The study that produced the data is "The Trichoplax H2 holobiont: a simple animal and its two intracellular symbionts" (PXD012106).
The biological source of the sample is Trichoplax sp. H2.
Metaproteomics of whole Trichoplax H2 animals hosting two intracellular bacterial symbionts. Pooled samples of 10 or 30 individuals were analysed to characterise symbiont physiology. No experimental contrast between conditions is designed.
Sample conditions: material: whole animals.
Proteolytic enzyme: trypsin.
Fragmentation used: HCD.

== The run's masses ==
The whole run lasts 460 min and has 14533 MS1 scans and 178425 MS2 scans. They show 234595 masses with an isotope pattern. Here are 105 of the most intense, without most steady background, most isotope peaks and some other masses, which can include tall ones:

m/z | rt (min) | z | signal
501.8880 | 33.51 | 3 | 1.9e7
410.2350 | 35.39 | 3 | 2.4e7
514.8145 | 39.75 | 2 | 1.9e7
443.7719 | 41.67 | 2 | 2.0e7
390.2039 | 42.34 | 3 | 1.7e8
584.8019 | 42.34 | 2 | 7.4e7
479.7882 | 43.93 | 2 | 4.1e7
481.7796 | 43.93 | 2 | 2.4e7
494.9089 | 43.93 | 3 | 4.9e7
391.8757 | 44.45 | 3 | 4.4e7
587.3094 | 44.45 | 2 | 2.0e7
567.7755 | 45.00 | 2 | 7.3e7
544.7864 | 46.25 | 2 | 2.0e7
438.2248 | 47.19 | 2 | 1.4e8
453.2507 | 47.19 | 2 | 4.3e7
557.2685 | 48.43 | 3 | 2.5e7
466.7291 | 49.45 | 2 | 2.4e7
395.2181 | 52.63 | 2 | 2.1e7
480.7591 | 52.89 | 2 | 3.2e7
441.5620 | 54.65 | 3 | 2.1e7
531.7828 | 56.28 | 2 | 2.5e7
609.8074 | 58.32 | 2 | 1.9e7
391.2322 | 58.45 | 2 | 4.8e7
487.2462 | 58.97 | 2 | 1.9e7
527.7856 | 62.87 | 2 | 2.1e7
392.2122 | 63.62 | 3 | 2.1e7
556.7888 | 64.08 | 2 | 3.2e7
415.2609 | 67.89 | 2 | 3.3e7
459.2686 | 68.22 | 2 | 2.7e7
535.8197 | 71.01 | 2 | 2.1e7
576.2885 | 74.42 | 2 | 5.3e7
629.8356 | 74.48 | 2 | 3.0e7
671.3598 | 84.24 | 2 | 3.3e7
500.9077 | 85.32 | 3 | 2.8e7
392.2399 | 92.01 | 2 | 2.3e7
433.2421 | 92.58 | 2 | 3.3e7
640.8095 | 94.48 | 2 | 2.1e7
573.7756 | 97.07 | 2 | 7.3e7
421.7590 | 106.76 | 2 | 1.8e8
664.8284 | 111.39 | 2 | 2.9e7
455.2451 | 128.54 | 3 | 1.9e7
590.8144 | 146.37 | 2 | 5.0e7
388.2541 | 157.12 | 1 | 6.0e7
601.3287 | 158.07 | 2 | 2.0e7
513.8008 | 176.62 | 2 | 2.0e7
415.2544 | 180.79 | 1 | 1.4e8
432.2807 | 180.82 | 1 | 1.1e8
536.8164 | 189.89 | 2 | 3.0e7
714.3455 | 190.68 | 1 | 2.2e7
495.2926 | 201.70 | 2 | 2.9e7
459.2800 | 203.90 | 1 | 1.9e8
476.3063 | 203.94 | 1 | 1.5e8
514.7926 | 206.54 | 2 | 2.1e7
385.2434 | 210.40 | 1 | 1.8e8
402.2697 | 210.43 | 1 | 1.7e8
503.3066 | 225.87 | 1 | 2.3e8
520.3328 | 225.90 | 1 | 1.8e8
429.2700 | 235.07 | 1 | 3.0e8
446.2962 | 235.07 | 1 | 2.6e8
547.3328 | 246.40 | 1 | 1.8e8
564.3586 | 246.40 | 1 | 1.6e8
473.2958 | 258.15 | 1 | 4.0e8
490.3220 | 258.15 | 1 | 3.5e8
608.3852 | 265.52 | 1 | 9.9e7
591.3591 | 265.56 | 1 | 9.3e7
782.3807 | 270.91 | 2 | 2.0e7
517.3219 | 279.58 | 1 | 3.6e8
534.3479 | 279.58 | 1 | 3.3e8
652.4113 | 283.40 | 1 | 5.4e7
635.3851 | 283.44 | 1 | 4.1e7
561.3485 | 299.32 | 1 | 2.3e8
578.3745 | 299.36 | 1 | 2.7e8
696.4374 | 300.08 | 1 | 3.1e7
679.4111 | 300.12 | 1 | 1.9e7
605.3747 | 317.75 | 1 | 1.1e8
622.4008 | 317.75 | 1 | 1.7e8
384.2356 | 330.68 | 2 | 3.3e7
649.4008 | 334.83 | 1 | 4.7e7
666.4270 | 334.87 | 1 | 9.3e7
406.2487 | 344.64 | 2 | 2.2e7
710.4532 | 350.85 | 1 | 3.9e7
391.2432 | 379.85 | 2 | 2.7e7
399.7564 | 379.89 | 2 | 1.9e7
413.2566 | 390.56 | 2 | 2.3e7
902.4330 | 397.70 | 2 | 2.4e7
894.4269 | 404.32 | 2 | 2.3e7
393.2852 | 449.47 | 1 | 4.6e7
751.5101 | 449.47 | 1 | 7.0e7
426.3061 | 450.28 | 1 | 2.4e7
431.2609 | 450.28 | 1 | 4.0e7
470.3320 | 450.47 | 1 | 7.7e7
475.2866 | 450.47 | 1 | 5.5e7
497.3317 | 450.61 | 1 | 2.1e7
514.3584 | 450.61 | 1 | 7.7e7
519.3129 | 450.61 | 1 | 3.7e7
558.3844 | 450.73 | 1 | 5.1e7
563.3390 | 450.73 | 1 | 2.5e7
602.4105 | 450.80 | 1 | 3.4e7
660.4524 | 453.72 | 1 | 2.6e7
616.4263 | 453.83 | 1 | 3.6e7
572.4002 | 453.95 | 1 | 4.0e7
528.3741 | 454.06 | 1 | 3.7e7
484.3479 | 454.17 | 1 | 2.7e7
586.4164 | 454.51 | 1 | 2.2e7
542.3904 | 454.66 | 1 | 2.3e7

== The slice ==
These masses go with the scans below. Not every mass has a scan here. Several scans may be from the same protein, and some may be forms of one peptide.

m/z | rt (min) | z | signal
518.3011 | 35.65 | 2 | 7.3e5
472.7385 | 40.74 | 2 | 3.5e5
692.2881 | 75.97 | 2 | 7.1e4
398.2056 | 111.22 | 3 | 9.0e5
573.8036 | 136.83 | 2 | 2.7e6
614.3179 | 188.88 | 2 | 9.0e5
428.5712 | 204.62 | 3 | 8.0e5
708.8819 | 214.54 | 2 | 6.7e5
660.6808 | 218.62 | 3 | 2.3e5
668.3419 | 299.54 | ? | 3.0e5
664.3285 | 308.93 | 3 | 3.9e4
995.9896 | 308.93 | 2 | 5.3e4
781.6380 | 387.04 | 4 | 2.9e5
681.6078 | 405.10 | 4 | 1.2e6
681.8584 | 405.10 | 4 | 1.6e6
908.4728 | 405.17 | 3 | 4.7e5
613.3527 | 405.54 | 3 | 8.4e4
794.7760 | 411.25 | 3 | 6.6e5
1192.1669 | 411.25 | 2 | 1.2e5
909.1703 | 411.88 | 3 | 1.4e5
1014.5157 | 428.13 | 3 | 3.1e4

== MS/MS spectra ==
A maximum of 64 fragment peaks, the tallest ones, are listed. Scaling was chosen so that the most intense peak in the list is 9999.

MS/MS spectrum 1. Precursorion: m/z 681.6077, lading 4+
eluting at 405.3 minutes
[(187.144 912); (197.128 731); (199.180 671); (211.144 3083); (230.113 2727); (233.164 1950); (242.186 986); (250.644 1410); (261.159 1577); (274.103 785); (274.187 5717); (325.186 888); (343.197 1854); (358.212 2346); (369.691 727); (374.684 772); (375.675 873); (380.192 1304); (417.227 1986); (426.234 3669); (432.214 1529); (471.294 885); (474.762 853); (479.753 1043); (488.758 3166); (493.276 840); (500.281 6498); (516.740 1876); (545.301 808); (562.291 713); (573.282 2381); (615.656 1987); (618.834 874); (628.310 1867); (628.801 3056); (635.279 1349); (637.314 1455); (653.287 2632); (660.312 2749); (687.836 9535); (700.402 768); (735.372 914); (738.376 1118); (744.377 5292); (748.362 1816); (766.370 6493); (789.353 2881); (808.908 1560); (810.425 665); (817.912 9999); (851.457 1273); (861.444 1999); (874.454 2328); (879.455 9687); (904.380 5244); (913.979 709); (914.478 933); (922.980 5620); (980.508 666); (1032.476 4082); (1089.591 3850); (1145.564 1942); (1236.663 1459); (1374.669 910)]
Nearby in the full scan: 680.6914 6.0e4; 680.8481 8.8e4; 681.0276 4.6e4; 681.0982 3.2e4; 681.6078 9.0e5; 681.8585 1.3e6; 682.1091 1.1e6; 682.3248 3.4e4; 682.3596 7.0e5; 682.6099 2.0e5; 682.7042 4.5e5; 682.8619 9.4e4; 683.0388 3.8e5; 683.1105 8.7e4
Peptide matches:
* DGTIEHLLPLFLTQLKDEC[+57.0215]PEVR (confidence 99%)
From: Phosphatase PP2A regulatory subunit A/Splicing factor 3B subunit 1-like HEAT repeat domain-containing protein (TRIADDRAFT_35913, B3RW79, Trichoplax adhaerens)
Assigned peaks:
mz,ion
817.91,y13 2+
879.46,b8
687.84,y11 2+
500.28,y4
766.37,b7
274.19,y2
922.98,y15 2+
744.38,y12 2+
904.38,y7
1032.48,y8
1089.59,b10
488.76,b9 2+
211.14,int LP
628.80,y10-NH3 2+
789.35,y6
660.31,y5
230.11,int TQ
653.29,b6
573.28,y9 2+
358.21,int PLF
874.45,y14 2+
861.44,b8-H2O
615.66,y15 3+
233.16,int LF-CO
1145.56,y9
516.74,y8 2+
628.31,y10-H2O 2+
343.20,int LTQ
748.36,b7-H2O
261.16,int LF
808.91,y13-H2O 2+
1236.66,b11
637.31,y10 2+
250.64,y4 2+
635.28,b6-H2O
380.19,int IEH
851.46,a8
738.38,a7
479.75,b9-H2O 2+
242.19,int LK
914.48,y15-H2O 2+ isotope
735.37,y12-H2O 2+
1374.67,y11
325.19,int LTQ-H2O
471.29,int LPLF
618.83,b11 2+
493.28,int IEHL
545.30,b10 2+
274.10,b3
374.68,b7-H2O 2+
700.40,int PLFLTQ
913.98,y15-H2O 2+

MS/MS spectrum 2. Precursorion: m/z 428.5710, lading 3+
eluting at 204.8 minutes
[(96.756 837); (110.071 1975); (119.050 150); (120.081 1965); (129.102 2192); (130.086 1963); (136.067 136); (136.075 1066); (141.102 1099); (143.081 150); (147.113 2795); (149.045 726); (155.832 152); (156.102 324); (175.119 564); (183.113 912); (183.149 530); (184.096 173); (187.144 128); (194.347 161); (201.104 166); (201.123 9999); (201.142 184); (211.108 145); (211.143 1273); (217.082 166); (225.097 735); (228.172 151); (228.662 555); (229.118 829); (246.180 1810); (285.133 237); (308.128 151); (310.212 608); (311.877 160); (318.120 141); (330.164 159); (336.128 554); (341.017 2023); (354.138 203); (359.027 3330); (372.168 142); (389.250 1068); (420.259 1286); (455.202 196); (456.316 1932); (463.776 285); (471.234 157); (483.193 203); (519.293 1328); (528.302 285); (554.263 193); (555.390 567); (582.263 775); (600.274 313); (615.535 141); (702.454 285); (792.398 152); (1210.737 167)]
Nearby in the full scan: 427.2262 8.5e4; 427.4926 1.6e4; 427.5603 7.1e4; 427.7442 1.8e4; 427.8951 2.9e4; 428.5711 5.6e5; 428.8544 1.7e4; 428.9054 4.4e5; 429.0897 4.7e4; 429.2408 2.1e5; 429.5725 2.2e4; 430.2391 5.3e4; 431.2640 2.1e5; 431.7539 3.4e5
Peptide matches:
* DLESHFVPLVK (confidence 99%)
From: Phosphatase PP2A regulatory subunit A/Splicing factor 3B subunit 1-like HEAT repeat domain-containing protein (TRIADDRAFT_35913, B3RW79, Trichoplax adhaerens)
Assigned peaks:
mz,ion
201.12,a2
147.11,y1
129.10,y1-H2O
110.07,imm(H)
120.08,imm(F)
130.09,y1-NH3
456.32,y4
246.18,y2
519.29,y9-H2O 2+
420.26,y7 2+
211.14,int PL
229.12,b2
225.10,int SH
310.21,int VPL
555.39,y5
228.66,y4 2+
336.13,int ESH-H2O
183.15,int PL-CO
463.78,y8 2+
528.30,y9 2+
702.45,y6
285.13,int HF
354.14,int ESH
217.08,int ES
330.16,a3
471.23,int SHFV
228.17,y2-H2O
211.11,b2-H2O
372.17,int SHF

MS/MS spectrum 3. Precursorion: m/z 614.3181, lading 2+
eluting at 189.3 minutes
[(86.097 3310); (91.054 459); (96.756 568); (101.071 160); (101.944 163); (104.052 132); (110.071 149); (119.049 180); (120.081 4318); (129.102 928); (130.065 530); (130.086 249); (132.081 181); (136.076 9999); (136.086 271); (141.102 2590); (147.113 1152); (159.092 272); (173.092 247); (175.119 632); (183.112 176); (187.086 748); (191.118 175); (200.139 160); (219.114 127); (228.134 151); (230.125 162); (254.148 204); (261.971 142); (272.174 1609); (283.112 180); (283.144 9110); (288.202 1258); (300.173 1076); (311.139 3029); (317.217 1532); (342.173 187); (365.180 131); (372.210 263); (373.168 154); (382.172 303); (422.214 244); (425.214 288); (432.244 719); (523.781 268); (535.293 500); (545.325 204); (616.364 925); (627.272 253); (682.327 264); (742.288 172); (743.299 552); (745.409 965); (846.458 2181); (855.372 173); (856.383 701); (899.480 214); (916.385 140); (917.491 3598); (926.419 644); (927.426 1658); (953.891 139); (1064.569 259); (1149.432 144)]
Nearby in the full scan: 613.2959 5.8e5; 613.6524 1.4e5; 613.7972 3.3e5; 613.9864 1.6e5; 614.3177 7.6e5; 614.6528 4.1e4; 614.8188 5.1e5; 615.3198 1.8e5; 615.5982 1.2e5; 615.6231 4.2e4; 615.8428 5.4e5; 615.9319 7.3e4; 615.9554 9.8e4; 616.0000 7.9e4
Peptide matches:
* YFATEAIDGIK (confidence 99%)
From: Phosphatase PP2A regulatory subunit A/Splicing factor 3B subunit 1-like HEAT repeat domain-containing protein (TRIADDRAFT_35913, B3RW79, Trichoplax adhaerens)
Assigned peaks:
mz,ion
136.08,imm(Y)
283.14,a2
120.08,imm(F)
917.49,y9
86.10,imm(L/I)
311.14,b2
846.46,y8
317.22,y3
147.11,y1
300.17,y6-NH3 2+
745.41,y7
129.10,y1-H2O
616.36,y6
432.24,y4
382.17,b3
523.78,y10-H2O 2+
1064.57,y10
130.09,y1-NH3
173.09,int AT
899.48,y9-H2O
545.33,y5
191.12,int FA-CO
373.17,int ATEA
219.11,int FA

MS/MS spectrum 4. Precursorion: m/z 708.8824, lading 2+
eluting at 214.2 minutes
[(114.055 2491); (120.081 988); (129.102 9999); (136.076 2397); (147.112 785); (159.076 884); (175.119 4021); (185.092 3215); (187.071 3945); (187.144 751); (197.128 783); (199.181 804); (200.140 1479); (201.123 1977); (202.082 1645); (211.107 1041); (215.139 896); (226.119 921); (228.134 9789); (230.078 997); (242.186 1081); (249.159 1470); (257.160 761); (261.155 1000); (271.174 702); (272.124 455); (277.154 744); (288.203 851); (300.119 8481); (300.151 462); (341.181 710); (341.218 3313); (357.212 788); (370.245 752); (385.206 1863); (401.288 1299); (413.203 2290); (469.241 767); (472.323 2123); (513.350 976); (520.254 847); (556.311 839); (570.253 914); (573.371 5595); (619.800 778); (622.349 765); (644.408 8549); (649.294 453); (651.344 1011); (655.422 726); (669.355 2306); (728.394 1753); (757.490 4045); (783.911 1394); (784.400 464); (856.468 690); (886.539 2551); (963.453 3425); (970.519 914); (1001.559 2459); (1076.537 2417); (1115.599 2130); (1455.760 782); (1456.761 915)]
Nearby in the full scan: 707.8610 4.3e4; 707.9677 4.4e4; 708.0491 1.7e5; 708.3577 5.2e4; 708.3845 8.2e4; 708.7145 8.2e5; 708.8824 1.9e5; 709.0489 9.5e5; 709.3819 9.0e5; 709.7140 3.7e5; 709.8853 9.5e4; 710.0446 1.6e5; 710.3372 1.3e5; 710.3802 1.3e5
Peptide matches:
* LNIISNLEC[+57.0215]VNK (confidence 99%)
From: Phosphatase PP2A regulatory subunit A/Splicing factor 3B subunit 1-like HEAT repeat domain-containing protein (TRIADDRAFT_35913, B3RW79, Trichoplax adhaerens)
Assigned peaks:
mz,ion
129.10,y1-H2O
228.13,b2
963.45,y8
341.22,b3
1076.54,y9
200.14,a2
211.11,b2-NH3
261.16,y2
520.25,y4
147.11,y1
649.29,y5

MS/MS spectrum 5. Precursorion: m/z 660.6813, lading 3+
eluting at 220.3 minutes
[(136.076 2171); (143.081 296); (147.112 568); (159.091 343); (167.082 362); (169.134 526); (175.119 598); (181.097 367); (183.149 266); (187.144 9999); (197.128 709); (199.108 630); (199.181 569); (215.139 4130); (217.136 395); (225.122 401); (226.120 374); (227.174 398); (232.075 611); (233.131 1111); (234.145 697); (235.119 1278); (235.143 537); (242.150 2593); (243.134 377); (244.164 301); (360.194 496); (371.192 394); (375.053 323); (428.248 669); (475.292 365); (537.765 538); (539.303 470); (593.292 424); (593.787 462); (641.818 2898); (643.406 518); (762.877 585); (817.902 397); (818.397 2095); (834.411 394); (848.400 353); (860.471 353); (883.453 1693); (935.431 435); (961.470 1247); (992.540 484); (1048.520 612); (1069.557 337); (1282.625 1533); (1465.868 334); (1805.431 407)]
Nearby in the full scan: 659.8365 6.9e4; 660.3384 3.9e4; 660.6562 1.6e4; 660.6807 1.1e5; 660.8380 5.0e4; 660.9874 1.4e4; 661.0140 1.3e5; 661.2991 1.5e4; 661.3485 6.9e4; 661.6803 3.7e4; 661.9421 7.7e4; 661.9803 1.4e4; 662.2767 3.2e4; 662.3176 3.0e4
Peptide matches:
* TLLQLEPHLEDSELQSK (confidence 99%)
From: Phosphatase PP2A regulatory subunit A/Splicing factor 3B subunit 1-like HEAT repeat domain-containing protein (TRIADDRAFT_35913, B3RW79, Trichoplax adhaerens)
Assigned peaks:
mz,ion
187.14,a2
215.14,b2
641.82,y11 2+
242.15,int LQ
818.40,y14-NH3 2+
883.45,y15 2+
1282.63,y11
235.12,int PH
197.13,b2-H2O
234.15,y2
1048.52,y9
762.88,y13 2+
199.18,int LL-CO
147.11,y1
935.43,y8
593.29,y10 2+
225.12,int LE-H2O
227.17,int LL
817.90,y14-H2O 2+
371.19,int QLE
243.13,int LE
475.29,y4

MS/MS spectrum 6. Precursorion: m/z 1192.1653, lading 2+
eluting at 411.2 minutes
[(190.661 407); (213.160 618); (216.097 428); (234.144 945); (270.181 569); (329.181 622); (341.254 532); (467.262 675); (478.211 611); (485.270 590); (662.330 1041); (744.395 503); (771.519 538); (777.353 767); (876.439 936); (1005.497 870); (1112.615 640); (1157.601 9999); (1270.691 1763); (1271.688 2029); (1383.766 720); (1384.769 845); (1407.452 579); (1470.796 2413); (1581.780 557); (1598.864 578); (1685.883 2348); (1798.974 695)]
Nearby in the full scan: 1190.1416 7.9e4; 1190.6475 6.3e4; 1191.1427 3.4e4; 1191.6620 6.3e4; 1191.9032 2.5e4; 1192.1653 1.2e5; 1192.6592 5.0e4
Peptide matches:
* VIGVSQLSQSLLPAIVDLAEDSK selected as M+1 (confidence 99%)
From: Phosphatase PP2A regulatory subunit A/Splicing factor 3B subunit 1-like HEAT repeat domain-containing protein (TRIADDRAFT_35913, B3RW79, Trichoplax adhaerens)
Assigned peaks:
mz,ion
1157.60,y11
1470.80,y14
1685.88,y16
1271.69,y12 isotope
1270.69,y12
662.33,y6
234.14,y2
876.44,y8
1384.77,y13 isotope
777.35,y7
1383.77,y13
1798.97,y17
1112.62,b11
329.18,int SQL
213.16,b2
478.21,y4
1598.86,y15
270.18,b3
216.10,int SQ

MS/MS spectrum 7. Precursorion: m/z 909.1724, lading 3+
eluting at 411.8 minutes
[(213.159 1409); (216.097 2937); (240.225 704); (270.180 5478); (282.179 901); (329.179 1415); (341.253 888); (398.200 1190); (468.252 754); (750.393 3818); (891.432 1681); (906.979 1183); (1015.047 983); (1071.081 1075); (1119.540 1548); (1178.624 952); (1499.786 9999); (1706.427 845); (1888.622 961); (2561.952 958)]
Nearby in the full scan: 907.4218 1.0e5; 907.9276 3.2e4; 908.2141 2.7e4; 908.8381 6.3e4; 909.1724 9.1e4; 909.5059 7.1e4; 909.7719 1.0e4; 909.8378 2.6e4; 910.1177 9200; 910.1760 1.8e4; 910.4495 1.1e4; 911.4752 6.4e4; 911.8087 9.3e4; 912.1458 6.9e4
Peptide matches:
* VIGVSQLSQSLLPAIVDLAEDSKWR selected as M+1 (confidence 90%)
From: Phosphatase PP2A regulatory subunit A/Splicing factor 3B subunit 1-like HEAT repeat domain-containing protein (TRIADDRAFT_35913, B3RW79, Trichoplax adhaerens)
Assigned peaks:
mz,ion
1499.79,y13
270.18,b3
750.39,y13 2+
216.10,int SQ
891.43,y7
1119.54,y9
329.18,int SQL
213.16,b2
1071.08,y19 2+
1178.62,y21 2+
282.18,int LPA

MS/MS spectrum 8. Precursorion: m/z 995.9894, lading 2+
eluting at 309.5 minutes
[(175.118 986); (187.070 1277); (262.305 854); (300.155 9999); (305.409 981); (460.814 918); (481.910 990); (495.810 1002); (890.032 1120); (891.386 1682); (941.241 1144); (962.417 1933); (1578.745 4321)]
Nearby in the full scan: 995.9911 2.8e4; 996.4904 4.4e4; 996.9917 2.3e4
Peptide matches:
* ADLIPSFTALAGDDQDSVR (confidence 90%)
From: Phosphatase PP2A regulatory subunit A/Splicing factor 3B subunit 1-like HEAT repeat domain-containing protein (TRIADDRAFT_35913, B3RW79, Trichoplax adhaerens)
Assigned peaks:
mz,ion
300.16,b3
1578.75,y15
962.42,y9
891.39,y8
187.07,b2
175.12,y1

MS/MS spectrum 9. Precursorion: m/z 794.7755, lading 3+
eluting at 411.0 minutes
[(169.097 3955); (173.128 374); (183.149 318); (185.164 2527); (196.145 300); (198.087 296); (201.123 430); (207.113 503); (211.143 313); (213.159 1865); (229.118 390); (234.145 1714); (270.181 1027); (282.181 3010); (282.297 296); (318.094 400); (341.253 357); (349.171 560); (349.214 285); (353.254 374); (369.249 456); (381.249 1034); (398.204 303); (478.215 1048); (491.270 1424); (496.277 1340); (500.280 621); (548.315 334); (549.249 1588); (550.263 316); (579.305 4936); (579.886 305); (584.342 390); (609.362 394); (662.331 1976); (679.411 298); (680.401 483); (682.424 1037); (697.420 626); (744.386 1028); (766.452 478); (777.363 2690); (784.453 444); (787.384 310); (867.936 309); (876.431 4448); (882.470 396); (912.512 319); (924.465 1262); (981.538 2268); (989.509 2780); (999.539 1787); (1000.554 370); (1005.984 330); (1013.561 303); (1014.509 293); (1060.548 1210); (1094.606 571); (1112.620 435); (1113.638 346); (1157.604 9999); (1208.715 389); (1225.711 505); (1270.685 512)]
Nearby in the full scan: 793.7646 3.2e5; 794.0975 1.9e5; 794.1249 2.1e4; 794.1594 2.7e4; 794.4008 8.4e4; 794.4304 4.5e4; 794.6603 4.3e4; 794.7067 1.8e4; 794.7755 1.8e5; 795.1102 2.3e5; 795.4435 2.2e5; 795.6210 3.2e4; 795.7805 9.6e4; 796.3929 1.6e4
Peptide matches:
* VIGVSQLSQSLLPAIVDLAEDSK (confidence 99%)
From: Phosphatase PP2A regulatory subunit A/Splicing factor 3B subunit 1-like HEAT repeat domain-containing protein (TRIADDRAFT_35913, B3RW79, Trichoplax adhaerens)
Assigned peaks:
mz,ion
1157.60,y11
579.31,y11 2+
876.43,y8
169.10,int PA
282.18,int LPA
989.51,y9
777.36,y7
185.16,a2
981.54,b10-H2O
662.33,y6
213.16,b2
999.54,b10
234.15,y2
549.25,y5
496.28,int PAIVD
1060.55,y10
478.22,y4
381.25,int PAIV
270.18,b3
697.42,b7
1094.61,b11-H2O
349.17,y3
1270.69,y12
1225.71,b12
680.40,b7-NH3
766.45,b8-H2O
369.25,b4
784.45,b8
1112.62,b11
201.12,int LS
609.36,int PAIVDL
229.12,int DL
584.34,b6
173.13,int LS-CO
341.25,a4
912.51,b9
183.15,int LP-CO
211.14,int LP
679.41,b7-H2O

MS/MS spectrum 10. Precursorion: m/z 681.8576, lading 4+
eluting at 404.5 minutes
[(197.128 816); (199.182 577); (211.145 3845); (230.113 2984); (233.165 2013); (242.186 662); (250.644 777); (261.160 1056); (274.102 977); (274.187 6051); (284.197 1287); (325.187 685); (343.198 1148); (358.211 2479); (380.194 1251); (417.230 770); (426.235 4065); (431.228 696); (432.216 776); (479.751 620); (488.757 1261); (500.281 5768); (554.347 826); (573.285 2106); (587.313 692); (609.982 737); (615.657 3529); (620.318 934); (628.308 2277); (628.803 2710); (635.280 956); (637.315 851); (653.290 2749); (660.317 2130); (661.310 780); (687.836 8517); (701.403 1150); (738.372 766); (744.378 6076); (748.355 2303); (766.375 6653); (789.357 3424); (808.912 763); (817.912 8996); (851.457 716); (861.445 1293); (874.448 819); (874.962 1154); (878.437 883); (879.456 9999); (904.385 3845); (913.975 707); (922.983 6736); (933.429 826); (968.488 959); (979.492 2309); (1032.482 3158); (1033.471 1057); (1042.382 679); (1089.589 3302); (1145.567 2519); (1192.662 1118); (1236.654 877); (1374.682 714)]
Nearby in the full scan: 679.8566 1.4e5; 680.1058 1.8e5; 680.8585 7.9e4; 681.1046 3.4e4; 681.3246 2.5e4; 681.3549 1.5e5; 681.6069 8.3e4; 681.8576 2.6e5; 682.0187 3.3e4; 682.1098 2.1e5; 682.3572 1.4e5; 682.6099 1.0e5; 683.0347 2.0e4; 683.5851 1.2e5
Peptide matches:
* DGTIEHLLPLFLTQLKDEC[+57.0215]PEVR selected as M+1 (confidence 99%)
From: Phosphatase PP2A regulatory subunit A/Splicing factor 3B subunit 1-like HEAT repeat domain-containing protein (TRIADDRAFT_35913, B3RW79, Trichoplax adhaerens)
Assigned peaks:
mz,ion
879.46,b8
817.91,y13 2+
687.84,y11 2+
922.98,y15 2+
766.38,b7
744.38,y12 2+
274.19,y2
500.28,y4
211.15,int LP
904.39,y7
615.66,y15 3+
789.36,y6
1089.59,b10
1032.48,y8
230.11,int TQ
653.29,b6
628.80,y10-NH3 2+
1145.57,y9
358.21,int PLF
748.36,b7-H2O
628.31,y10-H2O 2+
660.32,y5
573.29,y9 2+
233.17,int LF-CO
861.45,b8-H2O
488.76,b9 2+
380.19,int IEH
343.20,int LTQ
261.16,int LF
274.10,b3
635.28,b6-H2O
1236.65,b11
637.32,y10 2+
874.45,y14 2+
250.64,y4 2+
808.91,y13-H2O 2+
851.46,a8
1374.68,y11
913.98,y15-H2O 2+
431.23,b8-H2O 2+
325.19,int LTQ-H2O
242.19,int LK
479.75,b9-H2O 2+

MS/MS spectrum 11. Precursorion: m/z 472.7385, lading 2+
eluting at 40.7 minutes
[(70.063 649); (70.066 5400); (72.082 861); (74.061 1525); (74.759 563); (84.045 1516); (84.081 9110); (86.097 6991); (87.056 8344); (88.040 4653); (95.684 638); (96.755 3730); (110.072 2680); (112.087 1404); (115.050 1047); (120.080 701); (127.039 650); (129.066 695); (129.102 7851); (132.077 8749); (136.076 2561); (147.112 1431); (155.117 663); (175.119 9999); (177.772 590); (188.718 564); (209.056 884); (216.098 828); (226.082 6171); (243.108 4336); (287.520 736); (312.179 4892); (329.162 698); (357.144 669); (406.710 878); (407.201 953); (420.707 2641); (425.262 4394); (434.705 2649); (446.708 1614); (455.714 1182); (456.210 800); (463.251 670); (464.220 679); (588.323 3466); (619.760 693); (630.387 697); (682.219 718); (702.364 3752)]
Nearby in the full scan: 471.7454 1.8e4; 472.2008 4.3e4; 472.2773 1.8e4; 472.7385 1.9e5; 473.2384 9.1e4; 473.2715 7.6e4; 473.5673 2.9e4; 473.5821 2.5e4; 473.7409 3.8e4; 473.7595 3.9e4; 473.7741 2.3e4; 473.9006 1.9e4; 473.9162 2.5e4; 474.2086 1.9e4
Peptide matches:
* NQNYLHR (confidence 99%)
From: Phosphatase PP2A regulatory subunit A/Splicing factor 3B subunit 1-like HEAT repeat domain-containing protein (TRIADDRAFT_35913, B3RW79, Trichoplax adhaerens)
Assigned peaks:
mz,ion
175.12,y1
87.06,a1
86.10,imm(L/I)
226.08,b2-NH3
312.18,y2
425.26,y3
243.11,b2
702.36,y5
588.32,y4
110.07,imm(H)
136.08,imm(Y)
84.05,imm(Q-NH3)
112.09,imm(R-NH3)
407.20,y6-NH3 2+
464.22,precursor-NH3 2+

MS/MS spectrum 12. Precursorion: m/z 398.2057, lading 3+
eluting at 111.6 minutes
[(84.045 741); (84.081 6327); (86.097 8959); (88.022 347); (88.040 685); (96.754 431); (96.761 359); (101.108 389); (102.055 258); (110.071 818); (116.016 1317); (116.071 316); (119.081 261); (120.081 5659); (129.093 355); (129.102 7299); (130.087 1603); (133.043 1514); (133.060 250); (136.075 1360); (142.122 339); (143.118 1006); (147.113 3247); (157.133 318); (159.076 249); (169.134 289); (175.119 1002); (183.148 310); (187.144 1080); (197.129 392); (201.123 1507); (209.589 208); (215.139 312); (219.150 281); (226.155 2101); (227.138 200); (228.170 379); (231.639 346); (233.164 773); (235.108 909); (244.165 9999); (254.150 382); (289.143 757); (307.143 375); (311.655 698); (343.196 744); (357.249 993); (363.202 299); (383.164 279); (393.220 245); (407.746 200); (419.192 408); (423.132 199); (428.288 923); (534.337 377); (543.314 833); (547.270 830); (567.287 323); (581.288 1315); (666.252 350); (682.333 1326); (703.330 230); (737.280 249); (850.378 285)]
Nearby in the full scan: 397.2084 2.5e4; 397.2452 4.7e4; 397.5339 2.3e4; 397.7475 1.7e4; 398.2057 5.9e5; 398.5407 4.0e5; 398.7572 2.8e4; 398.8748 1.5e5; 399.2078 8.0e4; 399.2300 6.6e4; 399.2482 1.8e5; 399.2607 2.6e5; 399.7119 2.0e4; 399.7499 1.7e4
Peptide matches:
* VKDFC[+57.0215]DALPK (confidence 99%)
From: Phosphatase PP2A regulatory subunit A/Splicing factor 3B subunit 1-like HEAT repeat domain-containing protein (TRIADDRAFT_35913, B3RW79, Trichoplax adhaerens)
Assigned peaks:
mz,ion
244.17,y2
86.10,imm(L/I)
129.10,y1-H2O
84.08,imm(K-NH3)
120.08,imm(F)
147.11,y1
226.16,y2-H2O
130.09,y1-NH3
133.04,imm(C(cam))
357.25,y3
428.29,y4
543.31,y5
547.27,y9 2+
343.20,b3
88.04,imm(D)
101.11,imm(K)
228.17,b2
383.16,b6 2+
227.14,y2-NH3
423.13,int DFC[+57.0215]

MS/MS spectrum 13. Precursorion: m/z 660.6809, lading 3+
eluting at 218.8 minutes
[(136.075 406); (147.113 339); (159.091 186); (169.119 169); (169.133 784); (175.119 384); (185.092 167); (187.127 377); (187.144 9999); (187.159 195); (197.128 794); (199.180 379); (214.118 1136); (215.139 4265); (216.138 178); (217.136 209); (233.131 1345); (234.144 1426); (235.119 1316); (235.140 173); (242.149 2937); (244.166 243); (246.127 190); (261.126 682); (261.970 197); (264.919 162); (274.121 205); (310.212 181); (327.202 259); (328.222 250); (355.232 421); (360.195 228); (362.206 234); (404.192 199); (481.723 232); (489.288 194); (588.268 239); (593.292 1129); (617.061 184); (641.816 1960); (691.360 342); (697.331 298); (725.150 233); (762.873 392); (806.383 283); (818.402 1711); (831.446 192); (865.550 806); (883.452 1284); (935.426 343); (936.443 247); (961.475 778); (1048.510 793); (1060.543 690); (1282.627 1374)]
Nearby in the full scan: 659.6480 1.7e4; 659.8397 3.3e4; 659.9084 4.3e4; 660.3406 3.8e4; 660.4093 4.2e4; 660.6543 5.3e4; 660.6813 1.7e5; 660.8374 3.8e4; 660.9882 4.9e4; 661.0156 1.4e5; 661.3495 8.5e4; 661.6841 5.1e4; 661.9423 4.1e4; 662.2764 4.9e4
Same precursor as scan 5, but 2 min earlier. The peaks in common include scan 5's y2, y8, y9, y10 2+, y11, y11 2+, y13 2+ and y15 2+.
Peptide matches:
* TLLQLEPHLEDSELQSK (confidence 99%)
From: Phosphatase PP2A regulatory subunit A/Splicing factor 3B subunit 1-like HEAT repeat domain-containing protein (TRIADDRAFT_35913, B3RW79, Trichoplax adhaerens)
Assigned peaks:
mz,ion
187.14,a2
215.14,b2
242.15,int LQ
641.82,y11 2+
818.40,y14-NH3 2+
234.14,y2
1282.63,y11
235.12,int PH
883.45,y15 2+
593.29,y10 2+
197.13,b2-H2O
1048.51,y9
355.23,int LLQ
762.87,y13 2+
935.43,y8
691.36,y6
147.11,y1
697.33,y12-H2O 2+
806.38,y7
328.22,b3
362.21,y3
310.21,b3-H2O
216.14,y2-H2O

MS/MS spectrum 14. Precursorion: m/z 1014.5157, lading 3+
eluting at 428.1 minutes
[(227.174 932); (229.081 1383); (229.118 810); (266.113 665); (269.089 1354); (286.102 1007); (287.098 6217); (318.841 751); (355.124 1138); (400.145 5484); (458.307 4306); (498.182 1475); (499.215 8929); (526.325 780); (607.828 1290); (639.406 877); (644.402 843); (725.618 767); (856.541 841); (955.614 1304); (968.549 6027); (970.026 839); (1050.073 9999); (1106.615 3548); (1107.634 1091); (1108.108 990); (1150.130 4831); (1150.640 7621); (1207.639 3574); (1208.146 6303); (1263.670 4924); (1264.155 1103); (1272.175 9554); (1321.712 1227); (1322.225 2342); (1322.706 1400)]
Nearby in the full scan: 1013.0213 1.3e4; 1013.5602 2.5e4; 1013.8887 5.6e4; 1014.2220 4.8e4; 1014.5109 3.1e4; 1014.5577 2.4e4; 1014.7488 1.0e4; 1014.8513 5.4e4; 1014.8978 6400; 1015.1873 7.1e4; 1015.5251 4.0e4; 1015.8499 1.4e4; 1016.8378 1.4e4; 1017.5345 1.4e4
Peptide matches:
* [+42.0106]-ADGNVEDSIYPIAVLIDELRNEDVALR (confidence 90%)
From: Phosphatase PP2A regulatory subunit A/Splicing factor 3B subunit 1-like HEAT repeat domain-containing protein (TRIADDRAFT_35913, B3RW79, Trichoplax adhaerens)
Assigned peaks:
mz,ion
1050.07,y18 2+
1272.18,y22 2+
499.22,b5
1150.64,y20 2+ isotope
1208.15,y21 2+ isotope
287.10,int DGN
968.55,y17 2+
400.15,b4
1263.67,y22-NH3 2+
1150.13,y20 2+
458.31,y4
1207.64,y21 2+
1106.62,y19 2+
1322.23,y23 2+ isotope
229.08,b2
607.83,y10 2+
1321.71,y23 2+
286.10,b3
227.17,int LI
229.12,int VE

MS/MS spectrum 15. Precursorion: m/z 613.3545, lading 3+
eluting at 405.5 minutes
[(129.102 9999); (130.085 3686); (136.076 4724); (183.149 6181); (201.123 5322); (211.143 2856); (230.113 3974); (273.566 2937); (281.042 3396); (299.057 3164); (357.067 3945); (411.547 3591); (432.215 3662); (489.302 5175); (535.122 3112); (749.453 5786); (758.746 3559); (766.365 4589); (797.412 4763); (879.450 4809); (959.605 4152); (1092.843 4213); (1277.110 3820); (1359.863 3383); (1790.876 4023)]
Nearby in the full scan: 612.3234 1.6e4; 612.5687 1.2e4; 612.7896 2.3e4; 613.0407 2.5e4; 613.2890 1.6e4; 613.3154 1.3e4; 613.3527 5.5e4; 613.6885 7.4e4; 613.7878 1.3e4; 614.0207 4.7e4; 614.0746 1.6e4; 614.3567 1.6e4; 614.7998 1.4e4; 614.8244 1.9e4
Against scan 1, the neutral mass is about 885.36 Da lighter. Shared peaks include scan 1's b7 and b8. Moved by the same mass: that scan's y11 to 489.30 (y4 here).
Peptide matches:
* DGTIEHLLPLFLTQLK (confidence 90%)
From: Phosphatase PP2A regulatory subunit A/Splicing factor 3B subunit 1-like HEAT repeat domain-containing protein (TRIADDRAFT_35913, B3RW79, Trichoplax adhaerens)
Assigned peaks:
mz,ion
129.10,y1-H2O
749.45,y6
489.30,y4
879.45,b8
766.37,b7
959.61,y8
130.09,y1-NH3

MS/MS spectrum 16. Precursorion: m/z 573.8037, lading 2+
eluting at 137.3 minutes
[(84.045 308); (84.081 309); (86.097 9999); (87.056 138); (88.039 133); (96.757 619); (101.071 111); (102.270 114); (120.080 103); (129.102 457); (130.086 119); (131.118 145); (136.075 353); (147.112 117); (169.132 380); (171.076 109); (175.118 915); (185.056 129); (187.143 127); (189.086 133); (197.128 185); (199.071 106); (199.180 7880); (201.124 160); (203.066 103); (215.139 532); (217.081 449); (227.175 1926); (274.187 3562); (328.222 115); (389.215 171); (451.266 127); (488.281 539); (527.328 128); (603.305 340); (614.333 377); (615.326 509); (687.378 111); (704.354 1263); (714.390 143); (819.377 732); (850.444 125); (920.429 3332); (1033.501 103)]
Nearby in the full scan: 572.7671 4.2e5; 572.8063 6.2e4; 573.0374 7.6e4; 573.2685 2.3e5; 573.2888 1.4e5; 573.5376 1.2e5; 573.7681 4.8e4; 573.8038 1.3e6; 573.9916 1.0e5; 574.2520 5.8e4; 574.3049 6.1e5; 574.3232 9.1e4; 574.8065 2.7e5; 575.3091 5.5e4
Peptide matches:
* LITDTDVDVR (confidence 99%)
From: Phosphatase PP2A regulatory subunit A/Splicing factor 3B subunit 1-like HEAT repeat domain-containing protein (TRIADDRAFT_35913, B3RW79, Trichoplax adhaerens)
Assigned peaks:
mz,ion
86.10,imm(L/I)
199.18,a2
274.19,y2
920.43,y8
227.18,b2
704.35,y6
175.12,y1
819.38,y7
488.28,y4
215.14,int IT
217.08,int TD
603.31,y5
197.13,int IT-H2O
389.22,y3
189.09,int TD-CO
88.04,imm(D)
187.14,int IT-CO
328.22,b3
199.07,int TD-H2O

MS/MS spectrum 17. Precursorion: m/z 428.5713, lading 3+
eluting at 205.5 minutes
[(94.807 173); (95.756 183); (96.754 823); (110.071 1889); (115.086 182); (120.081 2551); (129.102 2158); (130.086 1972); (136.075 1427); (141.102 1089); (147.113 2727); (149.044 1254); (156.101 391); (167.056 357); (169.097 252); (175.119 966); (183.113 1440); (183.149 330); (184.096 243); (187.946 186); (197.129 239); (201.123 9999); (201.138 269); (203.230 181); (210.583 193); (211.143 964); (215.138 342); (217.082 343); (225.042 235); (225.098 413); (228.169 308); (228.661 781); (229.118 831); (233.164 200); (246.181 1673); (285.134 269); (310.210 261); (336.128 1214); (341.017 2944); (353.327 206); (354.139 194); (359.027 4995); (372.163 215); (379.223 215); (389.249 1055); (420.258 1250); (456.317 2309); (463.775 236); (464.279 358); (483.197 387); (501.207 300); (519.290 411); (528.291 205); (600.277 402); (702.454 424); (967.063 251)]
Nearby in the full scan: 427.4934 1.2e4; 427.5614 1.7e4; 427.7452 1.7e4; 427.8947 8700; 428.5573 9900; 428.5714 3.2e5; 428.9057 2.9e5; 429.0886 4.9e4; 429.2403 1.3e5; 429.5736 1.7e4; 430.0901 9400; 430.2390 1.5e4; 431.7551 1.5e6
The same precursor as scan 2. The peaks in common include scan 2's y1, y2, y4, y4 2+, y6, y7 2+, y8 2+ and y9 2+.
Peptide matches:
* DLESHFVPLVK (confidence 99%)
From: Phosphatase PP2A regulatory subunit A/Splicing factor 3B subunit 1-like HEAT repeat domain-containing protein (TRIADDRAFT_35913, B3RW79, Trichoplax adhaerens)
Assigned peaks:
mz,ion
201.12,a2
147.11,y1
120.08,imm(F)
456.32,y4
129.10,y1-H2O
130.09,y1-NH3
110.07,imm(H)
246.18,y2
420.26,y7 2+
336.13,int ESH-H2O
211.14,int PL
229.12,b2
228.66,y4 2+
702.45,y6
225.10,int SH
519.29,y9-H2O 2+
217.08,int ES
183.15,int PL-CO
228.17,y2-H2O
501.21,int ESHF
285.13,int HF
310.21,int VPL
197.13,int VP
463.78,y8 2+
372.16,int SHF
528.29,y9 2+
354.14,int ESH

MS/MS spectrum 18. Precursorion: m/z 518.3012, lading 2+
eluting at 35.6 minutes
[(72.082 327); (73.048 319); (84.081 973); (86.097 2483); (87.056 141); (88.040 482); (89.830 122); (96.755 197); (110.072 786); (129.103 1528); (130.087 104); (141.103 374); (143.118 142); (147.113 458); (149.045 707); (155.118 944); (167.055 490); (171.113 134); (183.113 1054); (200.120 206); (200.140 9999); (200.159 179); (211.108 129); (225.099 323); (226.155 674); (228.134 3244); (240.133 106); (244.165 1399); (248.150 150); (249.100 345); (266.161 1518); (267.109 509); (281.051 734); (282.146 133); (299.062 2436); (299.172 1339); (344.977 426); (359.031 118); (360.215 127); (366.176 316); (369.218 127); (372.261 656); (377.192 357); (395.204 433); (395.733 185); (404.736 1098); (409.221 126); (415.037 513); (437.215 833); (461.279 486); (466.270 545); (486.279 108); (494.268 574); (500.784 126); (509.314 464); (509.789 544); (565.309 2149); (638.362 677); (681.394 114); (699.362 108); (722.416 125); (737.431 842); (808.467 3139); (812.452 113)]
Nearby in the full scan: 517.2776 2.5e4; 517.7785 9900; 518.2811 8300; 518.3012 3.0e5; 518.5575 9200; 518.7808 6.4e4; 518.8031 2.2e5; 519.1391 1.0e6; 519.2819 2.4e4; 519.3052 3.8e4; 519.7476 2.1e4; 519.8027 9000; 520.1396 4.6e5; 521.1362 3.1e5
Peptide matches:
* NIAVEHKPK (confidence 99%)
From: Phosphatase PP2A regulatory subunit A/Splicing factor 3B subunit 1-like HEAT repeat domain-containing protein (TRIADDRAFT_35913, B3RW79, Trichoplax adhaerens)
Assigned peaks:
mz,ion
200.14,a2
228.13,b2
808.47,y7
86.10,imm(L/I)
129.10,y1-H2O
266.16,int HK
244.17,y2
299.17,b3
404.74,y7 2+
84.08,imm(K-NH3)
737.43,y6
437.22,int AVEH
110.07,imm(H)
638.36,y5
226.16,y2-H2O
372.26,y3
509.79,precursor-NH3 2+
267.11,int EH
461.28,y8 2+
509.31,y4
147.11,y1
395.20,int EHK
377.19,int EHK-H2O
249.10,int EH-H2O
72.08,imm(V)
366.18,int VEH
395.73,y7-H2O 2+
143.12,int AV-CO
87.06,a1
171.11,int AV
282.15,b3-NH3
211.11,b2-NH3
369.22,y6 2+
360.22,y6-H2O 2+
130.09,y1-NH3

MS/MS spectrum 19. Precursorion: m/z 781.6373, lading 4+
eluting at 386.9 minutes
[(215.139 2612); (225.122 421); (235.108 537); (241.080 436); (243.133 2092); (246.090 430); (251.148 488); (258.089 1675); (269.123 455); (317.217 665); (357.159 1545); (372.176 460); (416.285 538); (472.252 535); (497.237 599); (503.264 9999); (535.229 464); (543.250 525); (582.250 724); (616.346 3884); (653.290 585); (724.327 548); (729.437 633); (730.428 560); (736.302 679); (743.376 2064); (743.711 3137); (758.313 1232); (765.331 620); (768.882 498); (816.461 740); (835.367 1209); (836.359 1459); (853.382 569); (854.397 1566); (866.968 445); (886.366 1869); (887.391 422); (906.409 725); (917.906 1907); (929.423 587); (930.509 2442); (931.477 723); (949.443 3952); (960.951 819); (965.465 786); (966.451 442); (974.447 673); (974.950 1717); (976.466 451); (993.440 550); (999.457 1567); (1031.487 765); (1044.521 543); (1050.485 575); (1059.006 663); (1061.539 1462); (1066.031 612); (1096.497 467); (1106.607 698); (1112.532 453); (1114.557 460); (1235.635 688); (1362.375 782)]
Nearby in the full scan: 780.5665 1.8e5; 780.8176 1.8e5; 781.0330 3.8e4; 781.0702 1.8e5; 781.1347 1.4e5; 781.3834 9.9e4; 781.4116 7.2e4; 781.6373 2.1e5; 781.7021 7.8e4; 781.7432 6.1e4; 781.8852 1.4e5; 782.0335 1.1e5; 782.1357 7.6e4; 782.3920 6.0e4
Peptide matches:
* VKDFC[+57.0215]DALPKDC[+57.0215]QEQILMNSILPC[+57.0215]VK selected as M+2 (confidence 90%)
From: Phosphatase PP2A regulatory subunit A/Splicing factor 3B subunit 1-like HEAT repeat domain-containing protein (TRIADDRAFT_35913, B3RW79, Trichoplax adhaerens)
Assigned peaks:
mz,ion
503.26,y4
949.44,b8
616.35,y5
930.51,y8
917.91,b15 2+
974.95,b16 2+ isotope
258.09,int PC[+57.0215]
357.16,int PC[+57.0215]V
1061.54,y9
836.36,b7
758.31,int PKDC[+57.0215]QE
965.47,y24 3+
816.46,y7
974.45,b16 2+
729.44,y6
765.33,b6
1044.52,y9-NH3
472.25,b4-H2O
246.09,int MN

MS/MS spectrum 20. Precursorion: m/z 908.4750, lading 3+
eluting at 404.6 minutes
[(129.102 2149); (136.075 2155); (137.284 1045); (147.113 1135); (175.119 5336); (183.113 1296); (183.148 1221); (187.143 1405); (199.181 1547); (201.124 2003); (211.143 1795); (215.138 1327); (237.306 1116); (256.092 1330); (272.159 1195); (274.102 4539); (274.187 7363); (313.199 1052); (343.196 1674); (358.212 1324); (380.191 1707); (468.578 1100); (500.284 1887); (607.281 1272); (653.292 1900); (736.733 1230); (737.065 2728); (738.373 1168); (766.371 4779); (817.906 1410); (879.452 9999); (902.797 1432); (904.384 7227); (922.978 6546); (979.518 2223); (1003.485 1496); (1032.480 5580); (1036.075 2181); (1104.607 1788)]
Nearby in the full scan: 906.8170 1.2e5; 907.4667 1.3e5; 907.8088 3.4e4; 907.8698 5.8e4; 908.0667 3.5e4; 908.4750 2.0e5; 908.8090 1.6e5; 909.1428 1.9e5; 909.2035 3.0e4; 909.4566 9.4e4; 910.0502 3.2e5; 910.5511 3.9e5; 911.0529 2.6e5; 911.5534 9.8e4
Same neutral mass as scan 1, in a different charge state. The peaks in common include scan 1's b7, b8, y2, y4, y7, y8, y13 2+ and y15 2+.
Peptide matches:
* DGTIEHLLPLFLTQLKDEC[+57.0215]PEVR (confidence 99%)
From: Phosphatase PP2A regulatory subunit A/Splicing factor 3B subunit 1-like HEAT repeat domain-containing protein (TRIADDRAFT_35913, B3RW79, Trichoplax adhaerens)
Assigned peaks:
mz,ion
879.45,b8
274.19,y2
904.38,y7
922.98,y15 2+
1032.48,y8
175.12,y1
766.37,b7
274.10,b3
979.52,y16 2+
1036.08,y17 2+
653.29,b6
500.28,y4
211.14,int LP
1104.61,y18 2+
380.19,int IEH
343.20,int LTQ
902.80,precursor-NH3 3+
817.91,y13 2+
187.14,int TI-CO
256.09,b3-H2O
215.14,int TI
358.21,int PLF
183.15,int LP-CO
272.16,int GTI
738.37,a7

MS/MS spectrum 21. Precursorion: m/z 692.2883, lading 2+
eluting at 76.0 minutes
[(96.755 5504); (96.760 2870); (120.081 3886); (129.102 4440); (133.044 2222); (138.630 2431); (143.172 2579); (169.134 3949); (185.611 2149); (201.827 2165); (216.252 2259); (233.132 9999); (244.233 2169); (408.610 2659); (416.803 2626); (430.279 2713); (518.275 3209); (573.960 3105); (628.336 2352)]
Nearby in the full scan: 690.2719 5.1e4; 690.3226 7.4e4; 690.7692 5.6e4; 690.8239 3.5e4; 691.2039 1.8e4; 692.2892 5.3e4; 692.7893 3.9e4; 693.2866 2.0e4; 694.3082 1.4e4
Peptide matches:
* M[+15.9949]LC[+57.0215]NDDTPM[+15.9949]VR (confidence 60%)
From: Phosphatase PP2A regulatory subunit A/Splicing factor 3B subunit 1-like HEAT repeat domain-containing protein (TRIADDRAFT_35913, B3RW79, Trichoplax adhaerens), if the peptide is right
Assigned peaks:
mz,ion
233.13,a2
518.28,y4
133.04,imm(C(cam))

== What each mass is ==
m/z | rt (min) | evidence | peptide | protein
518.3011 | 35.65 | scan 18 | NIAVEHKPK | Phosphatase PP2A regulatory subunit A/Splicing factor 3B subunit 1-like HEAT repeat domain-containing protein (B3RW79)
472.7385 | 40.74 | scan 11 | NQNYLHR | Phosphatase PP2A regulatory subunit A/Splicing factor 3B subunit 1-like HEAT repeat domain-containing protein (B3RW79)
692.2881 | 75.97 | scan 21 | M[+15.9949]LC[+57.0215]NDDTPM[+15.9949]VR (uncertain) | Phosphatase PP2A regulatory subunit A/Splicing factor 3B subunit 1-like HEAT repeat domain-containing protein (B3RW79), if the peptide is right
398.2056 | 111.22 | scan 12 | VKDFC[+57.0215]DALPK | Phosphatase PP2A regulatory subunit A/Splicing factor 3B subunit 1-like HEAT repeat domain-containing protein (B3RW79)
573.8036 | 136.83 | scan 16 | LITDTDVDVR | Phosphatase PP2A regulatory subunit A/Splicing factor 3B subunit 1-like HEAT repeat domain-containing protein (B3RW79)
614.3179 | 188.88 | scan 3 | YFATEAIDGIK | Phosphatase PP2A regulatory subunit A/Splicing factor 3B subunit 1-like HEAT repeat domain-containing protein (B3RW79)
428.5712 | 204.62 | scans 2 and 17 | DLESHFVPLVK | Phosphatase PP2A regulatory subunit A/Splicing factor 3B subunit 1-like HEAT repeat domain-containing protein (B3RW79)
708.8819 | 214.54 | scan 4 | LNIISNLEC[+57.0215]VNK | Phosphatase PP2A regulatory subunit A/Splicing factor 3B subunit 1-like HEAT repeat domain-containing protein (B3RW79)
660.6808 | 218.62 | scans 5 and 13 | TLLQLEPHLEDSELQSK | Phosphatase PP2A regulatory subunit A/Splicing factor 3B subunit 1-like HEAT repeat domain-containing protein (B3RW79)
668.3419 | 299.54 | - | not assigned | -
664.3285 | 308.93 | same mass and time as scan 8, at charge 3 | ADLIPSFTALAGDDQDSVR | Phosphatase PP2A regulatory subunit A/Splicing factor 3B subunit 1-like HEAT repeat domain-containing protein (B3RW79)
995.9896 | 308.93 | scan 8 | ADLIPSFTALAGDDQDSVR | Phosphatase PP2A regulatory subunit A/Splicing factor 3B subunit 1-like HEAT repeat domain-containing protein (B3RW79)
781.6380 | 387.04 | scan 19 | VKDFC[+57.0215]DALPKDC[+57.0215]QEQILMNSILPC[+57.0215]VK selected as M+2 | Phosphatase PP2A regulatory subunit A/Splicing factor 3B subunit 1-like HEAT repeat domain-containing protein (B3RW79)
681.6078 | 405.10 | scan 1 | DGTIEHLLPLFLTQLKDEC[+57.0215]PEVR | Phosphatase PP2A regulatory subunit A/Splicing factor 3B subunit 1-like HEAT repeat domain-containing protein (B3RW79)
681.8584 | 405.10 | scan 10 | DGTIEHLLPLFLTQLKDEC[+57.0215]PEVR selected as M+1 | Phosphatase PP2A regulatory subunit A/Splicing factor 3B subunit 1-like HEAT repeat domain-containing protein (B3RW79)
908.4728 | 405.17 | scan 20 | DGTIEHLLPLFLTQLKDEC[+57.0215]PEVR | Phosphatase PP2A regulatory subunit A/Splicing factor 3B subunit 1-like HEAT repeat domain-containing protein (B3RW79)
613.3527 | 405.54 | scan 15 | DGTIEHLLPLFLTQLK | Phosphatase PP2A regulatory subunit A/Splicing factor 3B subunit 1-like HEAT repeat domain-containing protein (B3RW79)
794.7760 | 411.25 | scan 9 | VIGVSQLSQSLLPAIVDLAEDSK | Phosphatase PP2A regulatory subunit A/Splicing factor 3B subunit 1-like HEAT repeat domain-containing protein (B3RW79)
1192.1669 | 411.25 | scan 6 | VIGVSQLSQSLLPAIVDLAEDSK selected as M+1 | Phosphatase PP2A regulatory subunit A/Splicing factor 3B subunit 1-like HEAT repeat domain-containing protein (B3RW79)
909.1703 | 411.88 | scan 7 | VIGVSQLSQSLLPAIVDLAEDSKWR selected as M+1 | Phosphatase PP2A regulatory subunit A/Splicing factor 3B subunit 1-like HEAT repeat domain-containing protein (B3RW79)
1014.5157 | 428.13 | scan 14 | [+42.0106]-ADGNVEDSIYPIAVLIDELRNEDVALR | Phosphatase PP2A regulatory subunit A/Splicing factor 3B subunit 1-like HEAT repeat domain-containing protein (B3RW79)

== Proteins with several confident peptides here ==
- Scans 1, 2, 3, 4, 5, 6, 7, 8, 9, 10, 11, 12, 13, 14, 15, 16, 17, 18, 19 and 20: 15 peptides of Phosphatase PP2A regulatory subunit A/Splicing factor 3B subunit 1-like HEAT repeat domain-containing protein (TRIADDRAFT_35913, B3RW79, Trichoplax adhaerens). These scans cover residues 2-28, 114-133, 203-221, 306-331, 359-418, 492-498, 543-559 and 567-587 of its 594 residues. Scan 21 may belong here too.